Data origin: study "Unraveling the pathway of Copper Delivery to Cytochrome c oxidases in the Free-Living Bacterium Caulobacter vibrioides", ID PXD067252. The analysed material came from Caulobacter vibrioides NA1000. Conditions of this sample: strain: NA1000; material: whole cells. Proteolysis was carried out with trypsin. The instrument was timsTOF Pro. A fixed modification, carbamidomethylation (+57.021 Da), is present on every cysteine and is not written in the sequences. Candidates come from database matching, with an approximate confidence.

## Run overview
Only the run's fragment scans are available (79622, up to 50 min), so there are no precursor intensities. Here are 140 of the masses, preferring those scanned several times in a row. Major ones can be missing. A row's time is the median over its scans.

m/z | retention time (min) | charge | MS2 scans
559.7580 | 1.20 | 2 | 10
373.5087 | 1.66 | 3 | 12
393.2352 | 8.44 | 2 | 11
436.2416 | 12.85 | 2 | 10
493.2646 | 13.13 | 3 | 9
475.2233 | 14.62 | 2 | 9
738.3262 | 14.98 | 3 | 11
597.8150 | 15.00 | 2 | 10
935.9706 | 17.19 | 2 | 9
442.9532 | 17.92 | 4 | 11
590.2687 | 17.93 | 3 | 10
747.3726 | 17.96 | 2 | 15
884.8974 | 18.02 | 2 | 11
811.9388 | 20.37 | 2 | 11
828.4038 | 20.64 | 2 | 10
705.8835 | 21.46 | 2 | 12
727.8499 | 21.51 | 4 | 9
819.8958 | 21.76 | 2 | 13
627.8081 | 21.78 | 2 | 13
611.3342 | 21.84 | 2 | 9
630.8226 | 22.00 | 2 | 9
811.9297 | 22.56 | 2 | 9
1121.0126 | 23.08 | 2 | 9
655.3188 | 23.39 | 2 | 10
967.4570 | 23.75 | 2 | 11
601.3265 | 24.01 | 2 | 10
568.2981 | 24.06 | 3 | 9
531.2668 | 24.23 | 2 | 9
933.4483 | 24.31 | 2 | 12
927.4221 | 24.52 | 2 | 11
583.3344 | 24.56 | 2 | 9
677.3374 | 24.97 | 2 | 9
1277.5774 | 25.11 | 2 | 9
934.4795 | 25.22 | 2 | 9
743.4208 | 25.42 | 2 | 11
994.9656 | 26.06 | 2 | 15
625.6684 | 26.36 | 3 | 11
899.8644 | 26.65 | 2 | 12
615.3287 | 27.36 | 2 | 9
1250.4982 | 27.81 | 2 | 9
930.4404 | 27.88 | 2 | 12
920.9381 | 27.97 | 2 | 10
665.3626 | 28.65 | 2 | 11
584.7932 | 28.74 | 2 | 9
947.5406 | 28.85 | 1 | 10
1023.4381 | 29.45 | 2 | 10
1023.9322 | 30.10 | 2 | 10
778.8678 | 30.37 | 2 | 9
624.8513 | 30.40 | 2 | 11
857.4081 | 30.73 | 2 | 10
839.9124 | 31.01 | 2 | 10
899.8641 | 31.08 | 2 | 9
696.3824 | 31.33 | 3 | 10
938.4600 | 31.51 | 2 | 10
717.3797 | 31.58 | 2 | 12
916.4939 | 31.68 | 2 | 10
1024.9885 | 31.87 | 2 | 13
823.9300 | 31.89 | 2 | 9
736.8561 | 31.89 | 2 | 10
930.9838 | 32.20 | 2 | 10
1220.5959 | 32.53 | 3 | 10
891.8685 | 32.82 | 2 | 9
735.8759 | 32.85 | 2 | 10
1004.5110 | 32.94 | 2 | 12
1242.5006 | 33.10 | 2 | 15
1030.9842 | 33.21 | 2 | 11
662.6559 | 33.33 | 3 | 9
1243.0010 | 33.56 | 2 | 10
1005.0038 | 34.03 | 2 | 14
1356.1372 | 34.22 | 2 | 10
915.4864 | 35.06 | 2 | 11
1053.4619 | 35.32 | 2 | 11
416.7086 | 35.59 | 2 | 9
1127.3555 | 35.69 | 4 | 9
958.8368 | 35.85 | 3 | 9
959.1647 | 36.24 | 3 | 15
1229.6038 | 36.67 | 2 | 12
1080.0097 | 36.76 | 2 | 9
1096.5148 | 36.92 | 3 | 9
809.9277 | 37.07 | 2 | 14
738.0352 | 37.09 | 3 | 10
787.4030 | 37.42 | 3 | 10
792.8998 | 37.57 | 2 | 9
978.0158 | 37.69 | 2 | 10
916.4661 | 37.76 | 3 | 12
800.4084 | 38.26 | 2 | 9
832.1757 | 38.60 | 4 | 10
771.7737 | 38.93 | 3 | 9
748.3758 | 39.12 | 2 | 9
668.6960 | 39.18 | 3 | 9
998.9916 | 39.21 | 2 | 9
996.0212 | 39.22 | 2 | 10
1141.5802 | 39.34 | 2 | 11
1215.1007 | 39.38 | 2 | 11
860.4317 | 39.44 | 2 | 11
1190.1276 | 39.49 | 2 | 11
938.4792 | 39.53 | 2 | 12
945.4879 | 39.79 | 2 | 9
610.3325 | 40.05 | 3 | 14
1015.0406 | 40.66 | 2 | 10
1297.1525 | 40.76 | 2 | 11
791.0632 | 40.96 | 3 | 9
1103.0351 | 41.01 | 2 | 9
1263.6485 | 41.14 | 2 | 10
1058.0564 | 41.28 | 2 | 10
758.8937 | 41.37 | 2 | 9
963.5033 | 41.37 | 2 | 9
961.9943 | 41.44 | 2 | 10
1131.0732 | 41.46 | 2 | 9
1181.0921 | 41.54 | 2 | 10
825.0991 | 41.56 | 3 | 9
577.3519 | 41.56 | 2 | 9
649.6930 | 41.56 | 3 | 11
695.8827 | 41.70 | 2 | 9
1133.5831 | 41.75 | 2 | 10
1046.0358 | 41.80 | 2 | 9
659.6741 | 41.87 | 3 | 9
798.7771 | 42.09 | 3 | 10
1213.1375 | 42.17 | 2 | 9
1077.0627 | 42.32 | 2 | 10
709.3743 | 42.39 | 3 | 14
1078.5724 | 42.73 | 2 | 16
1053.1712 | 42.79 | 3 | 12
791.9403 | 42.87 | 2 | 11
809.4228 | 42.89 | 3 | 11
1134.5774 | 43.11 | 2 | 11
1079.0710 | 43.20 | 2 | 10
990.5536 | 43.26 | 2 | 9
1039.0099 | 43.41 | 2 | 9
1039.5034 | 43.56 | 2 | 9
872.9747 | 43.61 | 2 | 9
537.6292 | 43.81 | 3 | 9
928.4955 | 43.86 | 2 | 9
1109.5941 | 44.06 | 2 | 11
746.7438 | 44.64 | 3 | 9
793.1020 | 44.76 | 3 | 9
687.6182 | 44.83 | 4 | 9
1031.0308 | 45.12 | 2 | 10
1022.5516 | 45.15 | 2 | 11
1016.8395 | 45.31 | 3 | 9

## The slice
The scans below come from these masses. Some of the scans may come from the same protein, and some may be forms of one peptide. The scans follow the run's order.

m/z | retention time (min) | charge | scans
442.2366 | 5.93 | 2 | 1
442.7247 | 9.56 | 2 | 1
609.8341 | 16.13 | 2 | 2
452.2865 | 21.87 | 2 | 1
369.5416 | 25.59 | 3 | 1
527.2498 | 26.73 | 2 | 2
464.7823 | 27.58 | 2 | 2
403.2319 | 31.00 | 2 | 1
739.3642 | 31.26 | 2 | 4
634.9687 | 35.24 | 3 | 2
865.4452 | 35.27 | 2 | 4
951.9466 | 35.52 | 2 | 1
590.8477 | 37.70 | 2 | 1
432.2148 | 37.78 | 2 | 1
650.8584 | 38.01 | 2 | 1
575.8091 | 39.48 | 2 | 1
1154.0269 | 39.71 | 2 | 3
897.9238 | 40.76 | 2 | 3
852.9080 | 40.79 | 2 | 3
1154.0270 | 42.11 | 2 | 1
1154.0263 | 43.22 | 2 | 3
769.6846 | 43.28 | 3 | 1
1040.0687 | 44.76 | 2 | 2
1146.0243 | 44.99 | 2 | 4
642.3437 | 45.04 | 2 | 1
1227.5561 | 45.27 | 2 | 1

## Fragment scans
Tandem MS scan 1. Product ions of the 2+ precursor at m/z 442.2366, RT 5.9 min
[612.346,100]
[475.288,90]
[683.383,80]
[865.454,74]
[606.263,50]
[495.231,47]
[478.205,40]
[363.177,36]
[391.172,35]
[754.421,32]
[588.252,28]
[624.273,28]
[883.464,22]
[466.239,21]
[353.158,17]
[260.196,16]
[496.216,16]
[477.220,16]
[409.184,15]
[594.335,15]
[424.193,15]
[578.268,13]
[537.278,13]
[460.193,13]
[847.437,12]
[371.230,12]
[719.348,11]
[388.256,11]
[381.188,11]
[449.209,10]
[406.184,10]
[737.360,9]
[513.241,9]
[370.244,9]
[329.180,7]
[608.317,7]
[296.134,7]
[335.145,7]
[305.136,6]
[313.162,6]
Likeliest peptide: EAAHSQLK - high
Protein: Amino acid permease (CCNA_01242, A0A0H3C7N3)
Peaks accounted for: y2 at 260.196, int. AHS at 296.134, int. SQL at 329.180, int. HSQ-H2O at 335.145, int. HSQ at 353.158, y3-H2O at 370.244, y3-NH3 at 371.230, a4 at 381.188, y3 at 388.256, b4-H2O at 391.172, b4 at 409.184, int. AHSQ at 424.193, int. HSQL at 466.239, y4 at 475.288, b5-H2O at 478.205, b5 at 496.216, y5-H2O at 594.335, b6-H2O at 606.263, y5 at 612.346, b6 at 624.273, y6 at 683.383, b7-H2O at 719.348, b7 at 737.360, y7 at 754.421, precursor at 883.464

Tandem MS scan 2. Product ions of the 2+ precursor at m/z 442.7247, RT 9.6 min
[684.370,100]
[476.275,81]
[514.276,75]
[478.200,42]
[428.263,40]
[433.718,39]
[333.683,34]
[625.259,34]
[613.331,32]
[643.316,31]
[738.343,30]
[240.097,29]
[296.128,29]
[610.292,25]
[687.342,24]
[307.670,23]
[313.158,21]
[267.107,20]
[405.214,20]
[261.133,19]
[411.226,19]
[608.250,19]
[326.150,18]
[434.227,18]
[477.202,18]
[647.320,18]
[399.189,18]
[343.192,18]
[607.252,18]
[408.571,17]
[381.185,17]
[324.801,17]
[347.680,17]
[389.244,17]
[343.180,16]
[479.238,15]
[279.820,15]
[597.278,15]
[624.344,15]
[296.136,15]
Compared with scan 1, this peptide measures about 0.98 Da heavier. Shifted by that mass: that scan's b6 to 625.259, b7 to 738.343, y4 to 476.275, y5 to 613.331, y6 to 684.370.
Likeliest peptide: EAAHSQ(+0.98)LK - high
Protein: Amino acid permease (CCNA_01242, A0A0H3C7N3)
Peaks accounted for: int. AHS at 296.136, y6-H2O++ at 333.683, y3 at 389.244, precursor-H2O++ at 433.718, y4 at 476.275, b5-H2O at 478.200, b6-H2O at 607.252, y5 at 613.331, b6 at 625.259, y6 at 684.370, b7 at 738.343

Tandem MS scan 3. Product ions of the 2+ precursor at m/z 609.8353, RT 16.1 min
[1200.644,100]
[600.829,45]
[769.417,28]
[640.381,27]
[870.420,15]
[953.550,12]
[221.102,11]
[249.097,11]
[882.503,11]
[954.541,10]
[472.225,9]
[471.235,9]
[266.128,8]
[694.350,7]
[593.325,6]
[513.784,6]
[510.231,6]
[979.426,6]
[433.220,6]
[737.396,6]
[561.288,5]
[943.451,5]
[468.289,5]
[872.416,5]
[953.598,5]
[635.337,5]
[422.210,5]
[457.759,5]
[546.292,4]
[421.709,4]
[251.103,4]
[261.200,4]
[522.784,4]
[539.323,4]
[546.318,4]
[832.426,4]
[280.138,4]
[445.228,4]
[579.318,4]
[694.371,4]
Likeliest peptide: QHALETAHALK - high
Protein: 2-dehydro-3-deoxyphosphooctonate aldolase (kdsA, B8H5A9)
Peaks accounted for: b2-NH3 at 249.097, b2 at 266.128, int. AHA at 280.138, b4-NH3 at 433.220, y4 at 468.289, b9-H2O++ at 471.235, y5 at 539.323, b5-H2O at 561.288, precursor-H2O++ at 600.829, y6 at 640.381, y7 at 769.417, b8-H2O at 870.420, y8 at 882.503, y9 at 953.550

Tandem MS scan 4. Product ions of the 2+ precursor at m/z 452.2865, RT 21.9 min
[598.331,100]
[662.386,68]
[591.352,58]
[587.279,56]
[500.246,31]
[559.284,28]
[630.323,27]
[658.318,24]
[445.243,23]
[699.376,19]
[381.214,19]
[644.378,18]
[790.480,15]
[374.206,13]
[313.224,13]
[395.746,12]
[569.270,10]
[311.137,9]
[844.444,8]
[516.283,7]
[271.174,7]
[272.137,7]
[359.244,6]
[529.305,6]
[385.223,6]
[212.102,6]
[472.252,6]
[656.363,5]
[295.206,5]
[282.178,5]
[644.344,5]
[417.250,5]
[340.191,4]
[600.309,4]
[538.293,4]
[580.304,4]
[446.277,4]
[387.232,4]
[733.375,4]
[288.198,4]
Likeliest peptide: LKAPLYAK - high
Protein: PD-(D/E)xK nuclease protein (CCNA_03008, A0A0H3CAI3)
Peaks accounted for: b3 at 313.224, int. PLY at 374.206, y3 at 381.214, y7-NH3++ at 387.232, y7++ at 395.746, int. APLY at 445.243, y5 at 591.352, y6 at 662.386, y7 at 790.480

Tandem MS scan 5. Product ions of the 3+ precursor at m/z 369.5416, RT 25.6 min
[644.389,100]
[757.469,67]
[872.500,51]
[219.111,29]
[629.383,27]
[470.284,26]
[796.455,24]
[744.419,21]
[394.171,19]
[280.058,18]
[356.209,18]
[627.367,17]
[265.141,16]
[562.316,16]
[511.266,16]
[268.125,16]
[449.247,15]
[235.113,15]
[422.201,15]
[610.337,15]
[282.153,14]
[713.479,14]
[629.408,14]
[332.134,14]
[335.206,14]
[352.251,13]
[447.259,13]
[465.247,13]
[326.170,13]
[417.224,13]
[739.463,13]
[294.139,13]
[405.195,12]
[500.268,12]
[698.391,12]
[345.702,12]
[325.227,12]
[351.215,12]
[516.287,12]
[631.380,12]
Likeliest peptide: HPDLPRPFK - fairly high
Protein: Amino acid permease (CCNA_01242, A0A0H3C7N3)
Peaks accounted for: int. PDL at 326.170, b3-H2O at 332.134, int. PRP at 351.215, y5-NH3 at 627.367, y5 at 644.389, y6 at 757.469, y7 at 872.500

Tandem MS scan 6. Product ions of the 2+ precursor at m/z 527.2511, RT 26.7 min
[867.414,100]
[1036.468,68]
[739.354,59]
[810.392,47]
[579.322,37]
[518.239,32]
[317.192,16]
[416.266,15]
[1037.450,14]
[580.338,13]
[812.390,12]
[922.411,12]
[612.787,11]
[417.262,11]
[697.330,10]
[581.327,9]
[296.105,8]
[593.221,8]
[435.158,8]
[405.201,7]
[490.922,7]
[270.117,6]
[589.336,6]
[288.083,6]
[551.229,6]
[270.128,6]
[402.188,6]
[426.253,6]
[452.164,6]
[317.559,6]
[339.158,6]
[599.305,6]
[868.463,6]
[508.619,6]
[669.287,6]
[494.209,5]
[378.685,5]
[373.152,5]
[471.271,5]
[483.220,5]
Likeliest peptide: WGACYVAAR - high
Protein: Cation/H+ exchanger transmembrane domain-containing protein (CC_1500, Q9A864)
Peaks accounted for: y3 at 317.192, y4 at 416.266, int. ACYV at 494.209, precursor-H2O++ at 518.239, y5 at 579.322, y6 at 739.354, y7 at 810.392, y8 at 867.414

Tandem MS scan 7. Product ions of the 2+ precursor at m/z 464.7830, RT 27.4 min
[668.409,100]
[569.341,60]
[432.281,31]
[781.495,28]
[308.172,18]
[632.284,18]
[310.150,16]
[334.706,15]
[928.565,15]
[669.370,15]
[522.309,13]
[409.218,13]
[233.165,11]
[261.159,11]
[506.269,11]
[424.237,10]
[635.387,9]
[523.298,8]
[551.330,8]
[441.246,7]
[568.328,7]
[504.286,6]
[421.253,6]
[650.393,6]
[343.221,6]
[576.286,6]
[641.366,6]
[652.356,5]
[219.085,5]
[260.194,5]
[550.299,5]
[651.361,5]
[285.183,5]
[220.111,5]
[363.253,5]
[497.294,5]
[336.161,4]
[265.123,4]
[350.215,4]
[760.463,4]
Likeliest peptide: FLVHATLK - high
Protein: PD-(D/E)xK nuclease protein (CCNA_03008, A0A0H3CAI3)
Peaks accounted for: a2 at 233.165, y2 at 260.194, b2 at 261.159, int. VHA at 308.172, int. HAT at 310.150, y6++ at 334.706, int. LVH at 350.215, int. VHAT at 409.218, int. LVHA at 421.253, y4 at 432.281, b4 at 497.294, y5-H2O at 551.330, b5 at 568.328, y5 at 569.341, y6-H2O at 650.393, b6-H2O at 651.361, y6 at 668.409, b6 at 669.370, y7 at 781.495, precursor at 928.565

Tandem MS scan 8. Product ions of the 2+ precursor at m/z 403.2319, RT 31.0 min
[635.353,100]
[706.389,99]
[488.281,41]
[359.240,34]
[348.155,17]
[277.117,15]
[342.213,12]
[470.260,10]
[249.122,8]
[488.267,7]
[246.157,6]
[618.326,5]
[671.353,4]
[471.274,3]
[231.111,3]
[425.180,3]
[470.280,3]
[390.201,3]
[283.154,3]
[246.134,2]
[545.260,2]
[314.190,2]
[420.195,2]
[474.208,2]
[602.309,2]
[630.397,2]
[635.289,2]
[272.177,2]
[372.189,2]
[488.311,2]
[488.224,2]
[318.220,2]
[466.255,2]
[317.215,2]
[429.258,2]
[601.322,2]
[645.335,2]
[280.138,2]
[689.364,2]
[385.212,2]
Likeliest peptide: VAFELAR - high
Protein: 3-isopropylmalate dehydrogenase (leuB, Q9ABN3)
Peaks accounted for: y2 at 246.157, int. FE-CO at 249.122, int. FE at 277.117, y3-NH3 at 342.213, int. AFE at 348.155, y3 at 359.240, int. FEL-H2O at 372.189, int. FEL at 390.201, y4 at 488.281, y5-NH3 at 618.326, y5 at 635.353, y6-NH3 at 689.364, y6 at 706.389

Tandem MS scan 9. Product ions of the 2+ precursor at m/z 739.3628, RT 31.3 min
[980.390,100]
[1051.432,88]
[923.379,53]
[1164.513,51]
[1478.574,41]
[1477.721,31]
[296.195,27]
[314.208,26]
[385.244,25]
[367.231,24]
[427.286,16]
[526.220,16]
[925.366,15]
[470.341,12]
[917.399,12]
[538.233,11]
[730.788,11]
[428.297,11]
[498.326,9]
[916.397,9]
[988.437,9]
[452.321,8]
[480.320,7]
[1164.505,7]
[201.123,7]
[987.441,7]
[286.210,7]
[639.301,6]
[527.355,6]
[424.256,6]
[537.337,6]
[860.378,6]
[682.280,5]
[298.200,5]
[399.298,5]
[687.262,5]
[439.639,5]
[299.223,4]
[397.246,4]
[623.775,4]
Likeliest peptide: LSIIAGPCQM(+15.99)ESR - high
Protein: 2-dehydro-3-deoxyphosphooctonate aldolase (kdsA, B8H5A9)
Peaks accounted for: b2 at 201.123, a3 at 286.210, b3-H2O at 296.195, b3 at 314.208, int. SIIA at 385.244, a4 at 399.298, b4 at 427.286, b5-H2O at 480.320, b5 at 498.326, y9++ at 526.220, b6-H2O at 537.337, y4 at 538.233, y11++ at 639.301, y8-CH4SO at 916.397, y7 at 923.379, y8 at 980.390, y9 at 1051.432, y10 at 1164.513, precursor at 1477.721

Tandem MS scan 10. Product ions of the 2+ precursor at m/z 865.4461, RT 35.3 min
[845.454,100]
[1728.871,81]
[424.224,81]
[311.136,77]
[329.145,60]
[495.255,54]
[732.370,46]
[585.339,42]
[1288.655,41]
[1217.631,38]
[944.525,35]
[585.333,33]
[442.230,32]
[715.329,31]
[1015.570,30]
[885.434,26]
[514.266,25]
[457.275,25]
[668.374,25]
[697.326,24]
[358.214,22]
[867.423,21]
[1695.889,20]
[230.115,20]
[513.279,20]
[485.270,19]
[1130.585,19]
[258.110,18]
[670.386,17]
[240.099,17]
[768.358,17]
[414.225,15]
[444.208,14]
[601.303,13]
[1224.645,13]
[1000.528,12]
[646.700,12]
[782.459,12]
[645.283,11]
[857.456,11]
Likeliest peptide: EQALASDAVLM(+15.99)GAVGGPK - low or EQAIASDAVLM(+15.99)GAVGGPK - low
The sequence fits with Ile and with Leu.
Protein: 3-isopropylmalate dehydrogenase (leuB, Q9ABN3)
Fragments explained for the first candidate: a2 at 230.115, b2-H2O at 240.099, b2 at 258.110, b3-H2O at 311.136, b3 at 329.145, y4 at 358.214, b4-H2O at 424.224, b4 at 442.230, y5 at 457.275, b5-H2O at 495.255, y7 at 585.333, y8-CH4SO at 668.374, b7-H2O at 697.326, b7 at 715.329, y8 at 732.370, b8-H2O at 768.358, y9 at 845.454, b9-H2O at 867.423, b9 at 885.434, y10 at 944.525, y11 at 1015.570, y12 at 1130.585, y13 at 1217.631, y14 at 1288.655

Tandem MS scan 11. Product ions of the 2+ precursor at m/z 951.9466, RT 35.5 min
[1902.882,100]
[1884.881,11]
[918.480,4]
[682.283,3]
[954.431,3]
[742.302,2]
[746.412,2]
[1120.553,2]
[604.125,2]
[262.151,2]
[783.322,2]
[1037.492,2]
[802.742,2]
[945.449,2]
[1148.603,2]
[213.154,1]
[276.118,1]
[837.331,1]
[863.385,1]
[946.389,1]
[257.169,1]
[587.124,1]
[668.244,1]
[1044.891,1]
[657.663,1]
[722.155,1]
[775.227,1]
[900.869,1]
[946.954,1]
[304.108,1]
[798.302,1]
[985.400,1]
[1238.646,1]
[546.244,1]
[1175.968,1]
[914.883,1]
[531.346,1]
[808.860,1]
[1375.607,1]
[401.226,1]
Likeliest peptide: ATGEDHATAMGIGALMNSR - low
Protein: Cation/H+ exchanger transmembrane domain-containing protein (CC_1500, Q9A864), if the peptide is right
Peaks accounted for: y2 at 262.151, b7 at 682.283, b8 at 783.322, y9 at 918.480, b10 at 985.400, y11 at 1120.553, precursor at 1902.882

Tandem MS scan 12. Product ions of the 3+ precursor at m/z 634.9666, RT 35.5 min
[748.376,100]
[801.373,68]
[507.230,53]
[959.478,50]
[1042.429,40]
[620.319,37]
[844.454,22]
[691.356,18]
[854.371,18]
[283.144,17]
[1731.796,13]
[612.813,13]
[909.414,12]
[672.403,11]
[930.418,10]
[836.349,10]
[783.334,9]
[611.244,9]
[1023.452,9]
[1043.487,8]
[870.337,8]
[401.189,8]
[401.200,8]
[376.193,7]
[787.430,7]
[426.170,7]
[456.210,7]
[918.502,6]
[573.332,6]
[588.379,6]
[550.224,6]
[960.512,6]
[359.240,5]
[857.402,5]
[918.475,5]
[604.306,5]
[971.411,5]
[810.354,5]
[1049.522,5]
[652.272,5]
Likeliest peptide: ATGEDHATAMGIGALMNSR - high
Protein: Cation/H+ exchanger transmembrane domain-containing protein (CC_1500, Q9A864)
Peaks accounted for: y3 at 376.193, y4 at 507.230, b6 at 611.244, y5 at 620.319, y6 at 691.356, y7 at 748.376, b8 at 783.334, b9-H2O at 836.349, b9 at 854.371, y9 at 918.475, b11 at 1042.429, y10 at 1049.522

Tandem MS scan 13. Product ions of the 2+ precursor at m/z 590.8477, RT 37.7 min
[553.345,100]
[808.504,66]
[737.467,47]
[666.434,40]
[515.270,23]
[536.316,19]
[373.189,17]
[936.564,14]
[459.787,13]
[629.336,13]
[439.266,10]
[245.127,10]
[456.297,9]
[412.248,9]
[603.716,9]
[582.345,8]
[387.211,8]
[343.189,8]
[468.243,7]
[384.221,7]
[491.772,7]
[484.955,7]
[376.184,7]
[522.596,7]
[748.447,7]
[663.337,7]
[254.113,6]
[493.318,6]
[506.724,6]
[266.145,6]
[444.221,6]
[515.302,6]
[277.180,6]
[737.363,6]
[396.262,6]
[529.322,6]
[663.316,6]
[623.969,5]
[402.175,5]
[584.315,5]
Likeliest peptide: MIQAALPPALR - high
Protein: DUF2975 domain-containing protein (CCNA_03390, A0A0H3CD54)
Peaks accounted for: y5++ at 277.180, b3 at 373.189, int. IQAA at 384.221, y4-NH3 at 439.266, b4 at 444.221, y4 at 456.297, b5 at 515.270, y5-NH3 at 536.316, y5 at 553.345, precursor-NH3++ at 582.345, y6 at 666.434, y7 at 737.467, y8 at 808.504, y9 at 936.564

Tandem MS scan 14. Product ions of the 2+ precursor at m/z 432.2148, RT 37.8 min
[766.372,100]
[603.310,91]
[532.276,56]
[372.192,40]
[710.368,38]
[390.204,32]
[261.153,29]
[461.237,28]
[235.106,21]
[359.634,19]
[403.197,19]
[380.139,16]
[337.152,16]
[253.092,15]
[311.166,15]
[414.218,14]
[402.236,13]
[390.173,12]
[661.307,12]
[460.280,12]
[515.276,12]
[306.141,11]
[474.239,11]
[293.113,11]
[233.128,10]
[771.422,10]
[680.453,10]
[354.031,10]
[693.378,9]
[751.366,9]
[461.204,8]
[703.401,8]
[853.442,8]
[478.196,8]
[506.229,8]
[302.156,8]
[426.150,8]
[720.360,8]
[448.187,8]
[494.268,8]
Likeliest peptide: PYAAAEGGK - high
Protein: Amino acid permease (CCNA_01242, A0A0H3C7N3)
Peaks accounted for: a2 at 233.128, int. YA at 235.106, y3 at 261.153, y7++ at 302.156, y4-H2O at 372.192, y4 at 390.204, b4 at 403.197, y5 at 461.237, b5 at 474.239, y6 at 532.276, y7 at 603.310, y8 at 766.372

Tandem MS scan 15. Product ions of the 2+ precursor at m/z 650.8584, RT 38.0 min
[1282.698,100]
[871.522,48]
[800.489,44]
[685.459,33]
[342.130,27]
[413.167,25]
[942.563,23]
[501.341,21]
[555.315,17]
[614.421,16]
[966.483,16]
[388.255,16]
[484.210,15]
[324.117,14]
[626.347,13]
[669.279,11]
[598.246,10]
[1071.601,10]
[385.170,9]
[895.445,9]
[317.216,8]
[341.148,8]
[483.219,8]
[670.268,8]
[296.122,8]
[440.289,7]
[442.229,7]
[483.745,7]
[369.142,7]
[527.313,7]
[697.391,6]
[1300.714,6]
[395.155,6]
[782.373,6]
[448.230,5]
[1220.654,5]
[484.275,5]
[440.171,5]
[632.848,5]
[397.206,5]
Likeliest peptide: QTEAADALLAAVK - high
Protein: 3-isopropylmalate dehydrogenase (leuB, Q9ABN3)
Peaks accounted for: y3 at 317.216, b3-H2O at 341.148, b3-NH3 at 342.130, y4 at 388.255, b4-NH3 at 413.167, b5-H2O at 483.219, y5 at 501.341, b6-H2O at 598.246, y6 at 614.421, b7-H2O at 669.279, b7-NH3 at 670.268, y7 at 685.459, b8-H2O at 782.373, y8 at 800.489, y9 at 871.522, b9-H2O at 895.445, y10 at 942.563, b10-H2O at 966.483, y11 at 1071.601, precursor at 1300.714

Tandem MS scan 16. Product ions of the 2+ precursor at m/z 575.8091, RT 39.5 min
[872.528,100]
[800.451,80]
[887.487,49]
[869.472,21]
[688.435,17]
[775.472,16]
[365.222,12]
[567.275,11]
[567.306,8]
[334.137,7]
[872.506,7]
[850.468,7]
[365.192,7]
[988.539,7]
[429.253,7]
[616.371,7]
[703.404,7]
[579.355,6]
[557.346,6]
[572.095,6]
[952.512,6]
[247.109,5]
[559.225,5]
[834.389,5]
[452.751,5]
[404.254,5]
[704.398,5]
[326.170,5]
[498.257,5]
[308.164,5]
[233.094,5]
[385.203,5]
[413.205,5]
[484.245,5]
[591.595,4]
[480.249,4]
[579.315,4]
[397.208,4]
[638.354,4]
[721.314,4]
Likeliest peptide: YDPSLPLAFK - medium
Protein: Cro/CI-family transcriptional regulator (CCNA_02315, A0A0H3C8R8), if the peptide is right
Peaks accounted for: y3 at 365.222, int. DPSL at 413.205, int. PLAF at 429.253, precursor-NH3++ at 567.306, y6 at 688.435, y7 at 775.472, y8 at 872.528

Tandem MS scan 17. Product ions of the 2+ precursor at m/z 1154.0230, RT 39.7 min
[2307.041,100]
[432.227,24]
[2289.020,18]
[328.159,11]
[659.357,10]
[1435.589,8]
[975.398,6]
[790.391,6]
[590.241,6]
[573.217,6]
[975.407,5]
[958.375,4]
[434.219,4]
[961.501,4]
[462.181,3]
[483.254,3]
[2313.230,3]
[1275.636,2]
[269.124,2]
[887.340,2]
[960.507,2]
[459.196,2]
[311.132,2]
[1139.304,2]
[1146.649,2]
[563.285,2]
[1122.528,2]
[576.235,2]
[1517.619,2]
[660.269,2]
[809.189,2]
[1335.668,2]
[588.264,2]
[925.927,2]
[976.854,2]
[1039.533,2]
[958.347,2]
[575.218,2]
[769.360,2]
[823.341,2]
Likeliest peptide: QAQMMQDAAGPM(+15.99)AGLMGGLPGMK - fairly high
Protein: Nucleoid-associated protein CCNA_00269 (CCNA_00269, B8GYD9)
Peaks accounted for: b3-NH3 at 311.132, b3 at 328.159, y4 at 432.227, b4 at 459.196, int. AQMM at 462.181, b5-NH3 at 573.217, b5 at 590.241, y7 at 659.357, y8 at 790.391, b8-NH3 at 887.340, b9-NH3 at 958.375, y10 at 960.507, b9 at 975.398, y13 at 1275.636, precursor at 2307.041

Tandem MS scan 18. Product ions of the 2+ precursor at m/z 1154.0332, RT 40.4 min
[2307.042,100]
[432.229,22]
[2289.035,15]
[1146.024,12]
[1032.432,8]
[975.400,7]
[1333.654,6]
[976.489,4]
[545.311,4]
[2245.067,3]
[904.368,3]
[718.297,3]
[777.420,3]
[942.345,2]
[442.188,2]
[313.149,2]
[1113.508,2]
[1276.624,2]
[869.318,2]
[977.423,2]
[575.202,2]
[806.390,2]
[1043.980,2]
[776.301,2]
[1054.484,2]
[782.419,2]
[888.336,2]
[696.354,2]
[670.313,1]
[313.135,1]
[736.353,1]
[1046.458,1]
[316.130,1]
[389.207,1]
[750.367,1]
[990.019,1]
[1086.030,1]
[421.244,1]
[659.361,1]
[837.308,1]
Same precursor as scan 17. A modification may sit on another residue here, which would move the fragments between the two sites. Recurring here: scan 17's b9, y4 and y7.
Likeliest peptide: QAQMMQDAAGPMAGLM(+15.99)GGLPGMK - fairly high
Protein: Nucleoid-associated protein CCNA_00269 (CCNA_00269, B8GYD9)
Peaks accounted for: y4 at 432.229, y5 at 545.311, y7 at 659.361, b6 at 718.297, y8 at 806.390, b8 at 904.368, b9 at 975.400, y10 at 976.489, b10 at 1032.432, y21++ at 1054.484, precursor at 2307.042

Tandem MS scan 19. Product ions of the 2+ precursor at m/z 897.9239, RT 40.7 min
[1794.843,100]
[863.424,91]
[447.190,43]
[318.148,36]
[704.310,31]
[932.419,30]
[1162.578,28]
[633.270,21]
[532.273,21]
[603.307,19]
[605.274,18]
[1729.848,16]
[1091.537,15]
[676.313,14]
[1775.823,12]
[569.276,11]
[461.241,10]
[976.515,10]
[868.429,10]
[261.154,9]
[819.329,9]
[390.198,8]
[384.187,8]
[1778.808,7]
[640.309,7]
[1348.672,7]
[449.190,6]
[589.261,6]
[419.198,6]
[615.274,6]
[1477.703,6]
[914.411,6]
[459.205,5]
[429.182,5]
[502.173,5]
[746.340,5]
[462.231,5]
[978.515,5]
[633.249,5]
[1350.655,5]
Against scan 14, this peptide measures about 931.42 Da heavier. The peaks in common include that scan's y3, y4, y5, y6 and y7.
Likeliest peptide: M(+15.99)GLEWADIPYAAAEGGK - high
Protein: Amino acid permease (CCNA_01242, A0A0H3C7N3)
Peaks accounted for: y3 at 261.154, b3 at 318.148, y4 at 390.198, a4 at 419.198, b4-H2O at 429.182, b4 at 447.190, y5 at 461.241, y6 at 532.273, b5-CH4SO at 569.276, y7 at 603.307, a5 at 605.274, b5 at 633.270, b6-CH4SO at 640.309, a6 at 676.313, b6 at 704.310, b7 at 819.329, y9 at 863.424, b8-H2O at 914.411, b8 at 932.419, y10 at 976.515, y11 at 1091.537, y12 at 1162.578, y13 at 1348.672, y14 at 1477.703, precursor at 1794.843

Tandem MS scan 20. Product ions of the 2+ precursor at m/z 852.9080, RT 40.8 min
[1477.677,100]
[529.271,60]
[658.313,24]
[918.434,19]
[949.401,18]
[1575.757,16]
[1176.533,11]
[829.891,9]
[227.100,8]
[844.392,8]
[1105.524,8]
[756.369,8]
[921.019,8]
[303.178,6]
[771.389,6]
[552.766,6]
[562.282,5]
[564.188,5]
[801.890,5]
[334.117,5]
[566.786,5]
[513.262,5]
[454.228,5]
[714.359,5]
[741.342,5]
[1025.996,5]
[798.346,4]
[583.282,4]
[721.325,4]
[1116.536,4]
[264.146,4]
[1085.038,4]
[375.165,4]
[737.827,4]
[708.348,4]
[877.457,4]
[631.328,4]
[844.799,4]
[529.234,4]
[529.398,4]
Likeliest peptide: AGVPEFWM(+15.99)IEPEQR - high
Protein: PD-(D/E)xK nuclease protein (CCNA_03008, A0A0H3CAI3)
Peaks accounted for: y2 at 303.178, b5 at 454.228, y4 at 529.271, y8++ at 552.766, b6-H2O at 583.282, y5 at 658.313, y6 at 771.389, precursor-NH3++ at 844.392, y7 at 918.434, b10 at 1176.533, y11 at 1477.677

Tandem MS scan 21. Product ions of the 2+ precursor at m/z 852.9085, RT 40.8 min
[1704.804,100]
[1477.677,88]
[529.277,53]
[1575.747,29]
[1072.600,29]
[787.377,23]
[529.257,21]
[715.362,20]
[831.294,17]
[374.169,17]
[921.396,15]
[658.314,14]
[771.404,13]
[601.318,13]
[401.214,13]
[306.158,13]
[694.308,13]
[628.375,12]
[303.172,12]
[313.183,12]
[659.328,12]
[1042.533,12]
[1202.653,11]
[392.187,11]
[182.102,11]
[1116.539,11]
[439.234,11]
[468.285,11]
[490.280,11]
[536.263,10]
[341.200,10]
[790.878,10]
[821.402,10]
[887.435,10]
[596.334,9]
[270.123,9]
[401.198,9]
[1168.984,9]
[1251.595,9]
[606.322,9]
Same precursor as scan 20 and at about the same time. The peaks in common include scan 20's y2, y4, y5, y6 and y11.
Likeliest peptide: AGVPEFWM(+15.99)IEPEQR - high
Protein: PD-(D/E)xK nuclease protein (CCNA_03008, A0A0H3CAI3)
Peaks accounted for: y2 at 303.172, int. PEF at 374.169, y4 at 529.277, y5 at 658.314, y6 at 771.404, b7 at 787.377, y9 at 1251.595, y11 at 1477.677, precursor at 1704.804

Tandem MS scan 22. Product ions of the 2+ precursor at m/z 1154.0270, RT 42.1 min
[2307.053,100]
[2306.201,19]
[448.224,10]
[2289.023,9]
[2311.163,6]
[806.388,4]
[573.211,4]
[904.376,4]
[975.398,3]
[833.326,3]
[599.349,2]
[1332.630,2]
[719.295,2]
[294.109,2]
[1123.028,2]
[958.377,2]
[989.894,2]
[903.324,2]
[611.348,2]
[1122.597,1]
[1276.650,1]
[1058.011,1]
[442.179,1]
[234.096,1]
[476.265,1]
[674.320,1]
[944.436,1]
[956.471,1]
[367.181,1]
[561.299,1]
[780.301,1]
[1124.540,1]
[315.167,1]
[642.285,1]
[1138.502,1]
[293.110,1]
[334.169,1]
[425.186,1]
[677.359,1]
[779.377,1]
Same precursor as scan 18, but 2 min later. A modification may sit on another residue here, which would move the fragments between the two sites. Shared peaks include scan 18's b8, b9 and y8.
Likeliest peptide: QAQMMQDAAGPMAGLMGGLPGM(+15.99)K - fairly high
Protein: Nucleoid-associated protein CCNA_00269 (CCNA_00269, B8GYD9)
Peaks accounted for: b4-NH3 at 442.179, y4 at 448.224, y5 at 561.299, b5-NH3 at 573.211, y7-CH4SO at 611.348, y8 at 806.388, b7 at 833.326, b8 at 904.376, b9-NH3 at 958.377, b9 at 975.398, y14 at 1332.630

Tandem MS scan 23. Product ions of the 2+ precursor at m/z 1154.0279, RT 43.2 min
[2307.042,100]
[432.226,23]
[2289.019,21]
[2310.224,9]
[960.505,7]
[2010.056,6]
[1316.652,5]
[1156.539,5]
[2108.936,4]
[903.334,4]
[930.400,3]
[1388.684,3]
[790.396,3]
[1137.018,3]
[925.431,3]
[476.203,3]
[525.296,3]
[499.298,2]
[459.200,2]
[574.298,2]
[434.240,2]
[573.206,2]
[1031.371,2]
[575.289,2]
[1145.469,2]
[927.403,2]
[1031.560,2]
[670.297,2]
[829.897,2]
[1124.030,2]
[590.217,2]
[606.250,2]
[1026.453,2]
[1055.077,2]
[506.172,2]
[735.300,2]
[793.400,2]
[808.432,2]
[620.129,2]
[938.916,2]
The same precursor as scan 17, but 4 min later. A modification may sit on another residue here, which would move the fragments between the two sites. Shared peaks include that scan's b4, y4, y8 and y10.
Likeliest peptide: QAQMM(+15.99)QDAAGPMAGLMGGLPGMK - fairly high or QAQM(+15.99)MQDAAGPMAGLMGGLPGMK - very low
Same sequence; the site is what is uncertain.
Protein: Nucleoid-associated protein CCNA_00269 (CCNA_00269, B8GYD9)
Fragments explained for the first candidate: y4 at 432.226, b4 at 459.200, b6-CH4SO at 670.297, y8 at 790.396, b8-NH3 at 903.334, b9-CH4SO at 927.403, y10 at 960.505, b11 at 1145.469, y14 at 1316.652, precursor at 2307.042

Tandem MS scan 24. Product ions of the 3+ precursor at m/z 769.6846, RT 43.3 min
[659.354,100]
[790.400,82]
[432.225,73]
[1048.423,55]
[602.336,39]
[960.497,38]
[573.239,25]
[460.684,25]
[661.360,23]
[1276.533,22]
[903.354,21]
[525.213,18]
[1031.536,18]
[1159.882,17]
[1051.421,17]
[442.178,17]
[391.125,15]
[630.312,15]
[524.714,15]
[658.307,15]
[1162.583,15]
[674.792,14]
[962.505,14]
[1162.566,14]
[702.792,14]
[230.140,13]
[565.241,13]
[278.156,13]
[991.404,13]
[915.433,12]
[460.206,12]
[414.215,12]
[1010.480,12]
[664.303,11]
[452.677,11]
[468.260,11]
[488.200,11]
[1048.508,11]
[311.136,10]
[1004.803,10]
The same neutral mass as scan 17, in a different charge state, but 4 min later. A modification may sit on another residue here, which would move the fragments between the two sites. Recurring here: that scan's y4, y7, y8 and y10.
Likeliest peptide: QAQMM(+15.99)QDAAGPMAGLMGGLPGMK - medium or QAQM(+15.99)MQDAAGPMAGLMGGLPGMK - very low
Same sequence; the site is what is uncertain.
Protein: Nucleoid-associated protein CCNA_00269 (CCNA_00269, B8GYD9)
Fragments explained for the first candidate: y2 at 278.156, b3-NH3 at 311.136, y4 at 432.225, b4-NH3 at 442.178, y6 at 602.336, y13++ at 630.312, y7 at 659.354, y8 at 790.400, y10 at 960.497, b9 at 991.404, y11 at 1031.536, b10 at 1048.423, y12 at 1162.583, b12 at 1276.533

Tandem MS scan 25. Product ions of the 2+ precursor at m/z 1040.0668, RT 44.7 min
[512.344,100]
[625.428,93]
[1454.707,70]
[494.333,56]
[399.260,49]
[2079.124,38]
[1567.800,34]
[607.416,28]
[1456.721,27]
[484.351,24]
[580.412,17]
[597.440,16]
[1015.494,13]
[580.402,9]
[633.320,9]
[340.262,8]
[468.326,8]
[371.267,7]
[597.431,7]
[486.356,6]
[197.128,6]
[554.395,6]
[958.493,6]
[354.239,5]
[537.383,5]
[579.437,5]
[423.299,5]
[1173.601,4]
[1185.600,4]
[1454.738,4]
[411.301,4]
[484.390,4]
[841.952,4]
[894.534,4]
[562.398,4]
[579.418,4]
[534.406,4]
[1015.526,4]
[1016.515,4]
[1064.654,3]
Likeliest peptide: ATLLLLPGDGIGPEVCAQVR - fairly high
Protein: 3-isopropylmalate dehydrogenase (leuB, Q9ABN3)
Peaks accounted for: int. LLL at 340.262, a4 at 371.267, b4 at 399.260, a5 at 484.351, b5-H2O at 494.333, b5 at 512.344, a6 at 597.431, b6-H2O at 607.416, b6 at 625.428, y5 at 633.320, b9 at 894.534, y8 at 958.493, y9 at 1015.494, b11 at 1064.654, y11 at 1185.600, y14 at 1454.707, y15 at 1567.800, precursor at 2079.124

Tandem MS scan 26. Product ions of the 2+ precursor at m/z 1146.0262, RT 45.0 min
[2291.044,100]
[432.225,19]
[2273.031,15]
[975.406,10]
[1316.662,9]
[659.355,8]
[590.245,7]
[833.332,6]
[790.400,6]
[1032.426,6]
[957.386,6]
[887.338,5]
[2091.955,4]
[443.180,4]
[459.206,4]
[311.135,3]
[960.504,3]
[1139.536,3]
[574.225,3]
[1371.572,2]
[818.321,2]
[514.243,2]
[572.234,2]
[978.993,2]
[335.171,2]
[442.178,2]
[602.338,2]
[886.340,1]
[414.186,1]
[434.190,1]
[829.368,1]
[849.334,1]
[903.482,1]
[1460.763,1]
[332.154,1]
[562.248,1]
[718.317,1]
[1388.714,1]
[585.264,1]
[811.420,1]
Against scan 17, this peptide measures about 15.99 Da lighter. Recurring here: that scan's b4, b5, b9, y4, y7, y8 and y10.
Likeliest peptide: QAQMMQDAAGPMAGLMGGLPGMK - high
Protein: Nucleoid-associated protein CCNA_00269 (CCNA_00269, B8GYD9)
Peaks accounted for: b3-NH3 at 311.135, y3 at 335.171, y4 at 432.225, b4-NH3 at 442.178, b4 at 459.206, a5 at 562.248, b5-H2O at 572.234, b5 at 590.245, y6 at 602.338, y7 at 659.355, y8 at 790.400, b7 at 833.332, b8-NH3 at 887.338, y9 at 903.482, b9-H2O at 957.386, y10 at 960.504, b9 at 975.406, b10 at 1032.426, y14 at 1316.662, b14-NH3 at 1371.572, y21 at 2091.955, precursor at 2291.044

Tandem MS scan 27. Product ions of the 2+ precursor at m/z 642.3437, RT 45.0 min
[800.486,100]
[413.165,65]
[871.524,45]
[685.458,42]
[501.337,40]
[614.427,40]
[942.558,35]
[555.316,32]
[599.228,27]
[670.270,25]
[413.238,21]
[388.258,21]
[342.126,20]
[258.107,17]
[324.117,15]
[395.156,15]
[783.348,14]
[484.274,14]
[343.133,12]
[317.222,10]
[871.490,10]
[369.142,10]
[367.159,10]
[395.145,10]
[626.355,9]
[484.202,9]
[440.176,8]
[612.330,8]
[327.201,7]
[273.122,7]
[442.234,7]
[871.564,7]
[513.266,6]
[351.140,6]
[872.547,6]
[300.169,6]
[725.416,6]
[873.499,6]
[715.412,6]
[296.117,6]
Relative to scan 15, the neutral mass is about 17.03 Da lighter. Recurring here: scan 15's y4, y5, y6, y7, y8, y9 and y10.
Likeliest peptide: (-17.03)-QTEAADALLAAVK - high
Protein: 3-isopropylmalate dehydrogenase (leuB, Q9ABN3)
Peaks accounted for: int. AAD at 258.107, b3-H2O at 324.117, b3 at 342.126, y4 at 388.258, b4-H2O at 395.156, b4 at 413.165, int. DALL at 413.238, b5 at 484.202, y5 at 501.337, b6 at 599.228, y6 at 614.427, b7 at 670.270, y7 at 685.458, b8 at 783.348, y8 at 800.486, y9 at 871.524, y10 at 942.558

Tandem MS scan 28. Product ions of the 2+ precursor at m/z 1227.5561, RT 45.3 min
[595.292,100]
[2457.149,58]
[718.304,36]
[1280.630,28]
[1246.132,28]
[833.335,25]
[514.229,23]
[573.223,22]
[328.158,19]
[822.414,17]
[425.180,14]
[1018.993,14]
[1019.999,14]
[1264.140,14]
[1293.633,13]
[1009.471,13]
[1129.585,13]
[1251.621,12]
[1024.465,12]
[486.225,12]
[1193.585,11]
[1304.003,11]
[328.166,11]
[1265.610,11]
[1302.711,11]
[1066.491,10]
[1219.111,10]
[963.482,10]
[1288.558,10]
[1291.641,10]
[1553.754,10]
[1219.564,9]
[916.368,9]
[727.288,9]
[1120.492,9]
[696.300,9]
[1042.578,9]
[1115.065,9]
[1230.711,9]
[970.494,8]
Compared with scan 26, the neutral mass is about 163.06 Da heavier. Recurring here: scan 26's b7. Shifted by that mass: that scan's y4 to 595.292 (y5 here), y7 to 822.414 (y8 here).
Likeliest peptide: QAQMMQDAAGPMAGLMGGLPGM(+15.99)KF - low
Protein: Nucleoid-associated protein CCNA_00269 (CCNA_00269, B8GYD9), if the peptide is right
Peaks accounted for: b3 at 328.158, b5-NH3 at 573.223, y5 at 595.292, b6 at 718.304, y8 at 822.414, b7 at 833.335

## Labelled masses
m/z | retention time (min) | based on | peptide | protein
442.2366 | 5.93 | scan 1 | EAAHSQLK | Amino acid permease (A0A0H3C7N3)
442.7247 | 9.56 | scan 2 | EAAHSQ(+0.98)LK | Amino acid permease (A0A0H3C7N3)
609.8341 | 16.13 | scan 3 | QHALETAHALK | kdsA
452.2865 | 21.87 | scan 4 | LKAPLYAK | PD-(D/E)xK nuclease protein (A0A0H3CAI3)
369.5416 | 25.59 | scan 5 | HPDLPRPFK | Amino acid permease (A0A0H3C7N3)
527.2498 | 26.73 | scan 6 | WGACYVAAR | Cation/H+ exchanger transmembrane domain-containing protein (Q9A864)
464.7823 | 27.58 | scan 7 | FLVHATLK | PD-(D/E)xK nuclease protein (A0A0H3CAI3)
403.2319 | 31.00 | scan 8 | VAFELAR | leuB
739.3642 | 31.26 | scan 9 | LSIIAGPCQM(+15.99)ESR | kdsA
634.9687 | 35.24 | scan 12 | ATGEDHATAMGIGALMNSR | Cation/H+ exchanger transmembrane domain-containing protein (Q9A864)
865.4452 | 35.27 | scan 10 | EQALASDAVLM(+15.99)GAVGGPK (I or L uncertain) | leuB
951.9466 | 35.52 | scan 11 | ATGEDHATAMGIGALMNSR (uncertain) | Cation/H+ exchanger transmembrane domain-containing protein (Q9A864), if the peptide is right
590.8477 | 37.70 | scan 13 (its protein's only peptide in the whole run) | MIQAALPPALR | DUF2975 domain-containing protein (A0A0H3CD54) (rests on one peptide)
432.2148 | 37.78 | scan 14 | PYAAAEGGK | Amino acid permease (A0A0H3C7N3)
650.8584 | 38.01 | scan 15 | QTEAADALLAAVK | leuB
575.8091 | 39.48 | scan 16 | YDPSLPLAFK (uncertain) | Cro/CI-family transcriptional regulator (A0A0H3C8R8), if the peptide is right
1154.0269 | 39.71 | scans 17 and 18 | QAQMMQDAAGPM(+15.99)AGLMGGLPGMK | CCNA_00269
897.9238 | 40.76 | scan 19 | M(+15.99)GLEWADIPYAAAEGGK | Amino acid permease (A0A0H3C7N3)
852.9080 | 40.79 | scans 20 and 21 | AGVPEFWM(+15.99)IEPEQR | PD-(D/E)xK nuclease protein (A0A0H3CAI3)
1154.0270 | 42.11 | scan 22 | QAQMMQDAAGPMAGLMGGLPGM(+15.99)K | CCNA_00269
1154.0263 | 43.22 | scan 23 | QAQMM(+15.99)QDAAGPMAGLMGGLPGMK (site uncertain) | CCNA_00269
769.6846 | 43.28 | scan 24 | QAQMM(+15.99)QDAAGPMAGLMGGLPGMK (site uncertain) | CCNA_00269
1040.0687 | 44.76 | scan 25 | ATLLLLPGDGIGPEVCAQVR | leuB
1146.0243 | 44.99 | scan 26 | QAQMMQDAAGPMAGLMGGLPGMK | CCNA_00269
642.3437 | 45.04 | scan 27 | (-17.03)-QTEAADALLAAVK | leuB
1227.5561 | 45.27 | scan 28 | QAQMMQDAAGPMAGLMGGLPGM(+15.99)KF (uncertain) | CCNA_00269, if the peptide is right

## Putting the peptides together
- Scans 1, 2, 5, 14 and 19: 4 peptides of Amino acid permease (CCNA_01242, A0A0H3C7N3). These scans cover residues 18-25, 326-342 and 445-453 of its 531 residues.
- Scans 3 and 9: 2 peptides of 2-dehydro-3-deoxyphosphooctonate aldolase (kdsA, B8H5A9). These scans cover residues 31-54 of its 287 residues.
- Scans 4, 7, 20 and 21: 3 peptides of PD-(D/E)xK nuclease protein (CCNA_03008, A0A0H3CAI3). These scans cover residues 82-89 and 134-155 of its 197 residues.
- Scans 6 and 12: 2 peptides of Cation/H+ exchanger transmembrane domain-containing protein (CC_1500, Q9A864). These scans cover residues 391-418 of its 481 residues. Scan 11 may belong here too.
- Scans 8, 10, 15, 25 and 27: 4 peptides of 3-isopropylmalate dehydrogenase (leuB, Q9ABN3). These scans cover residues 2-21, 56-73, 170-176 and 309-321 of its 350 residues.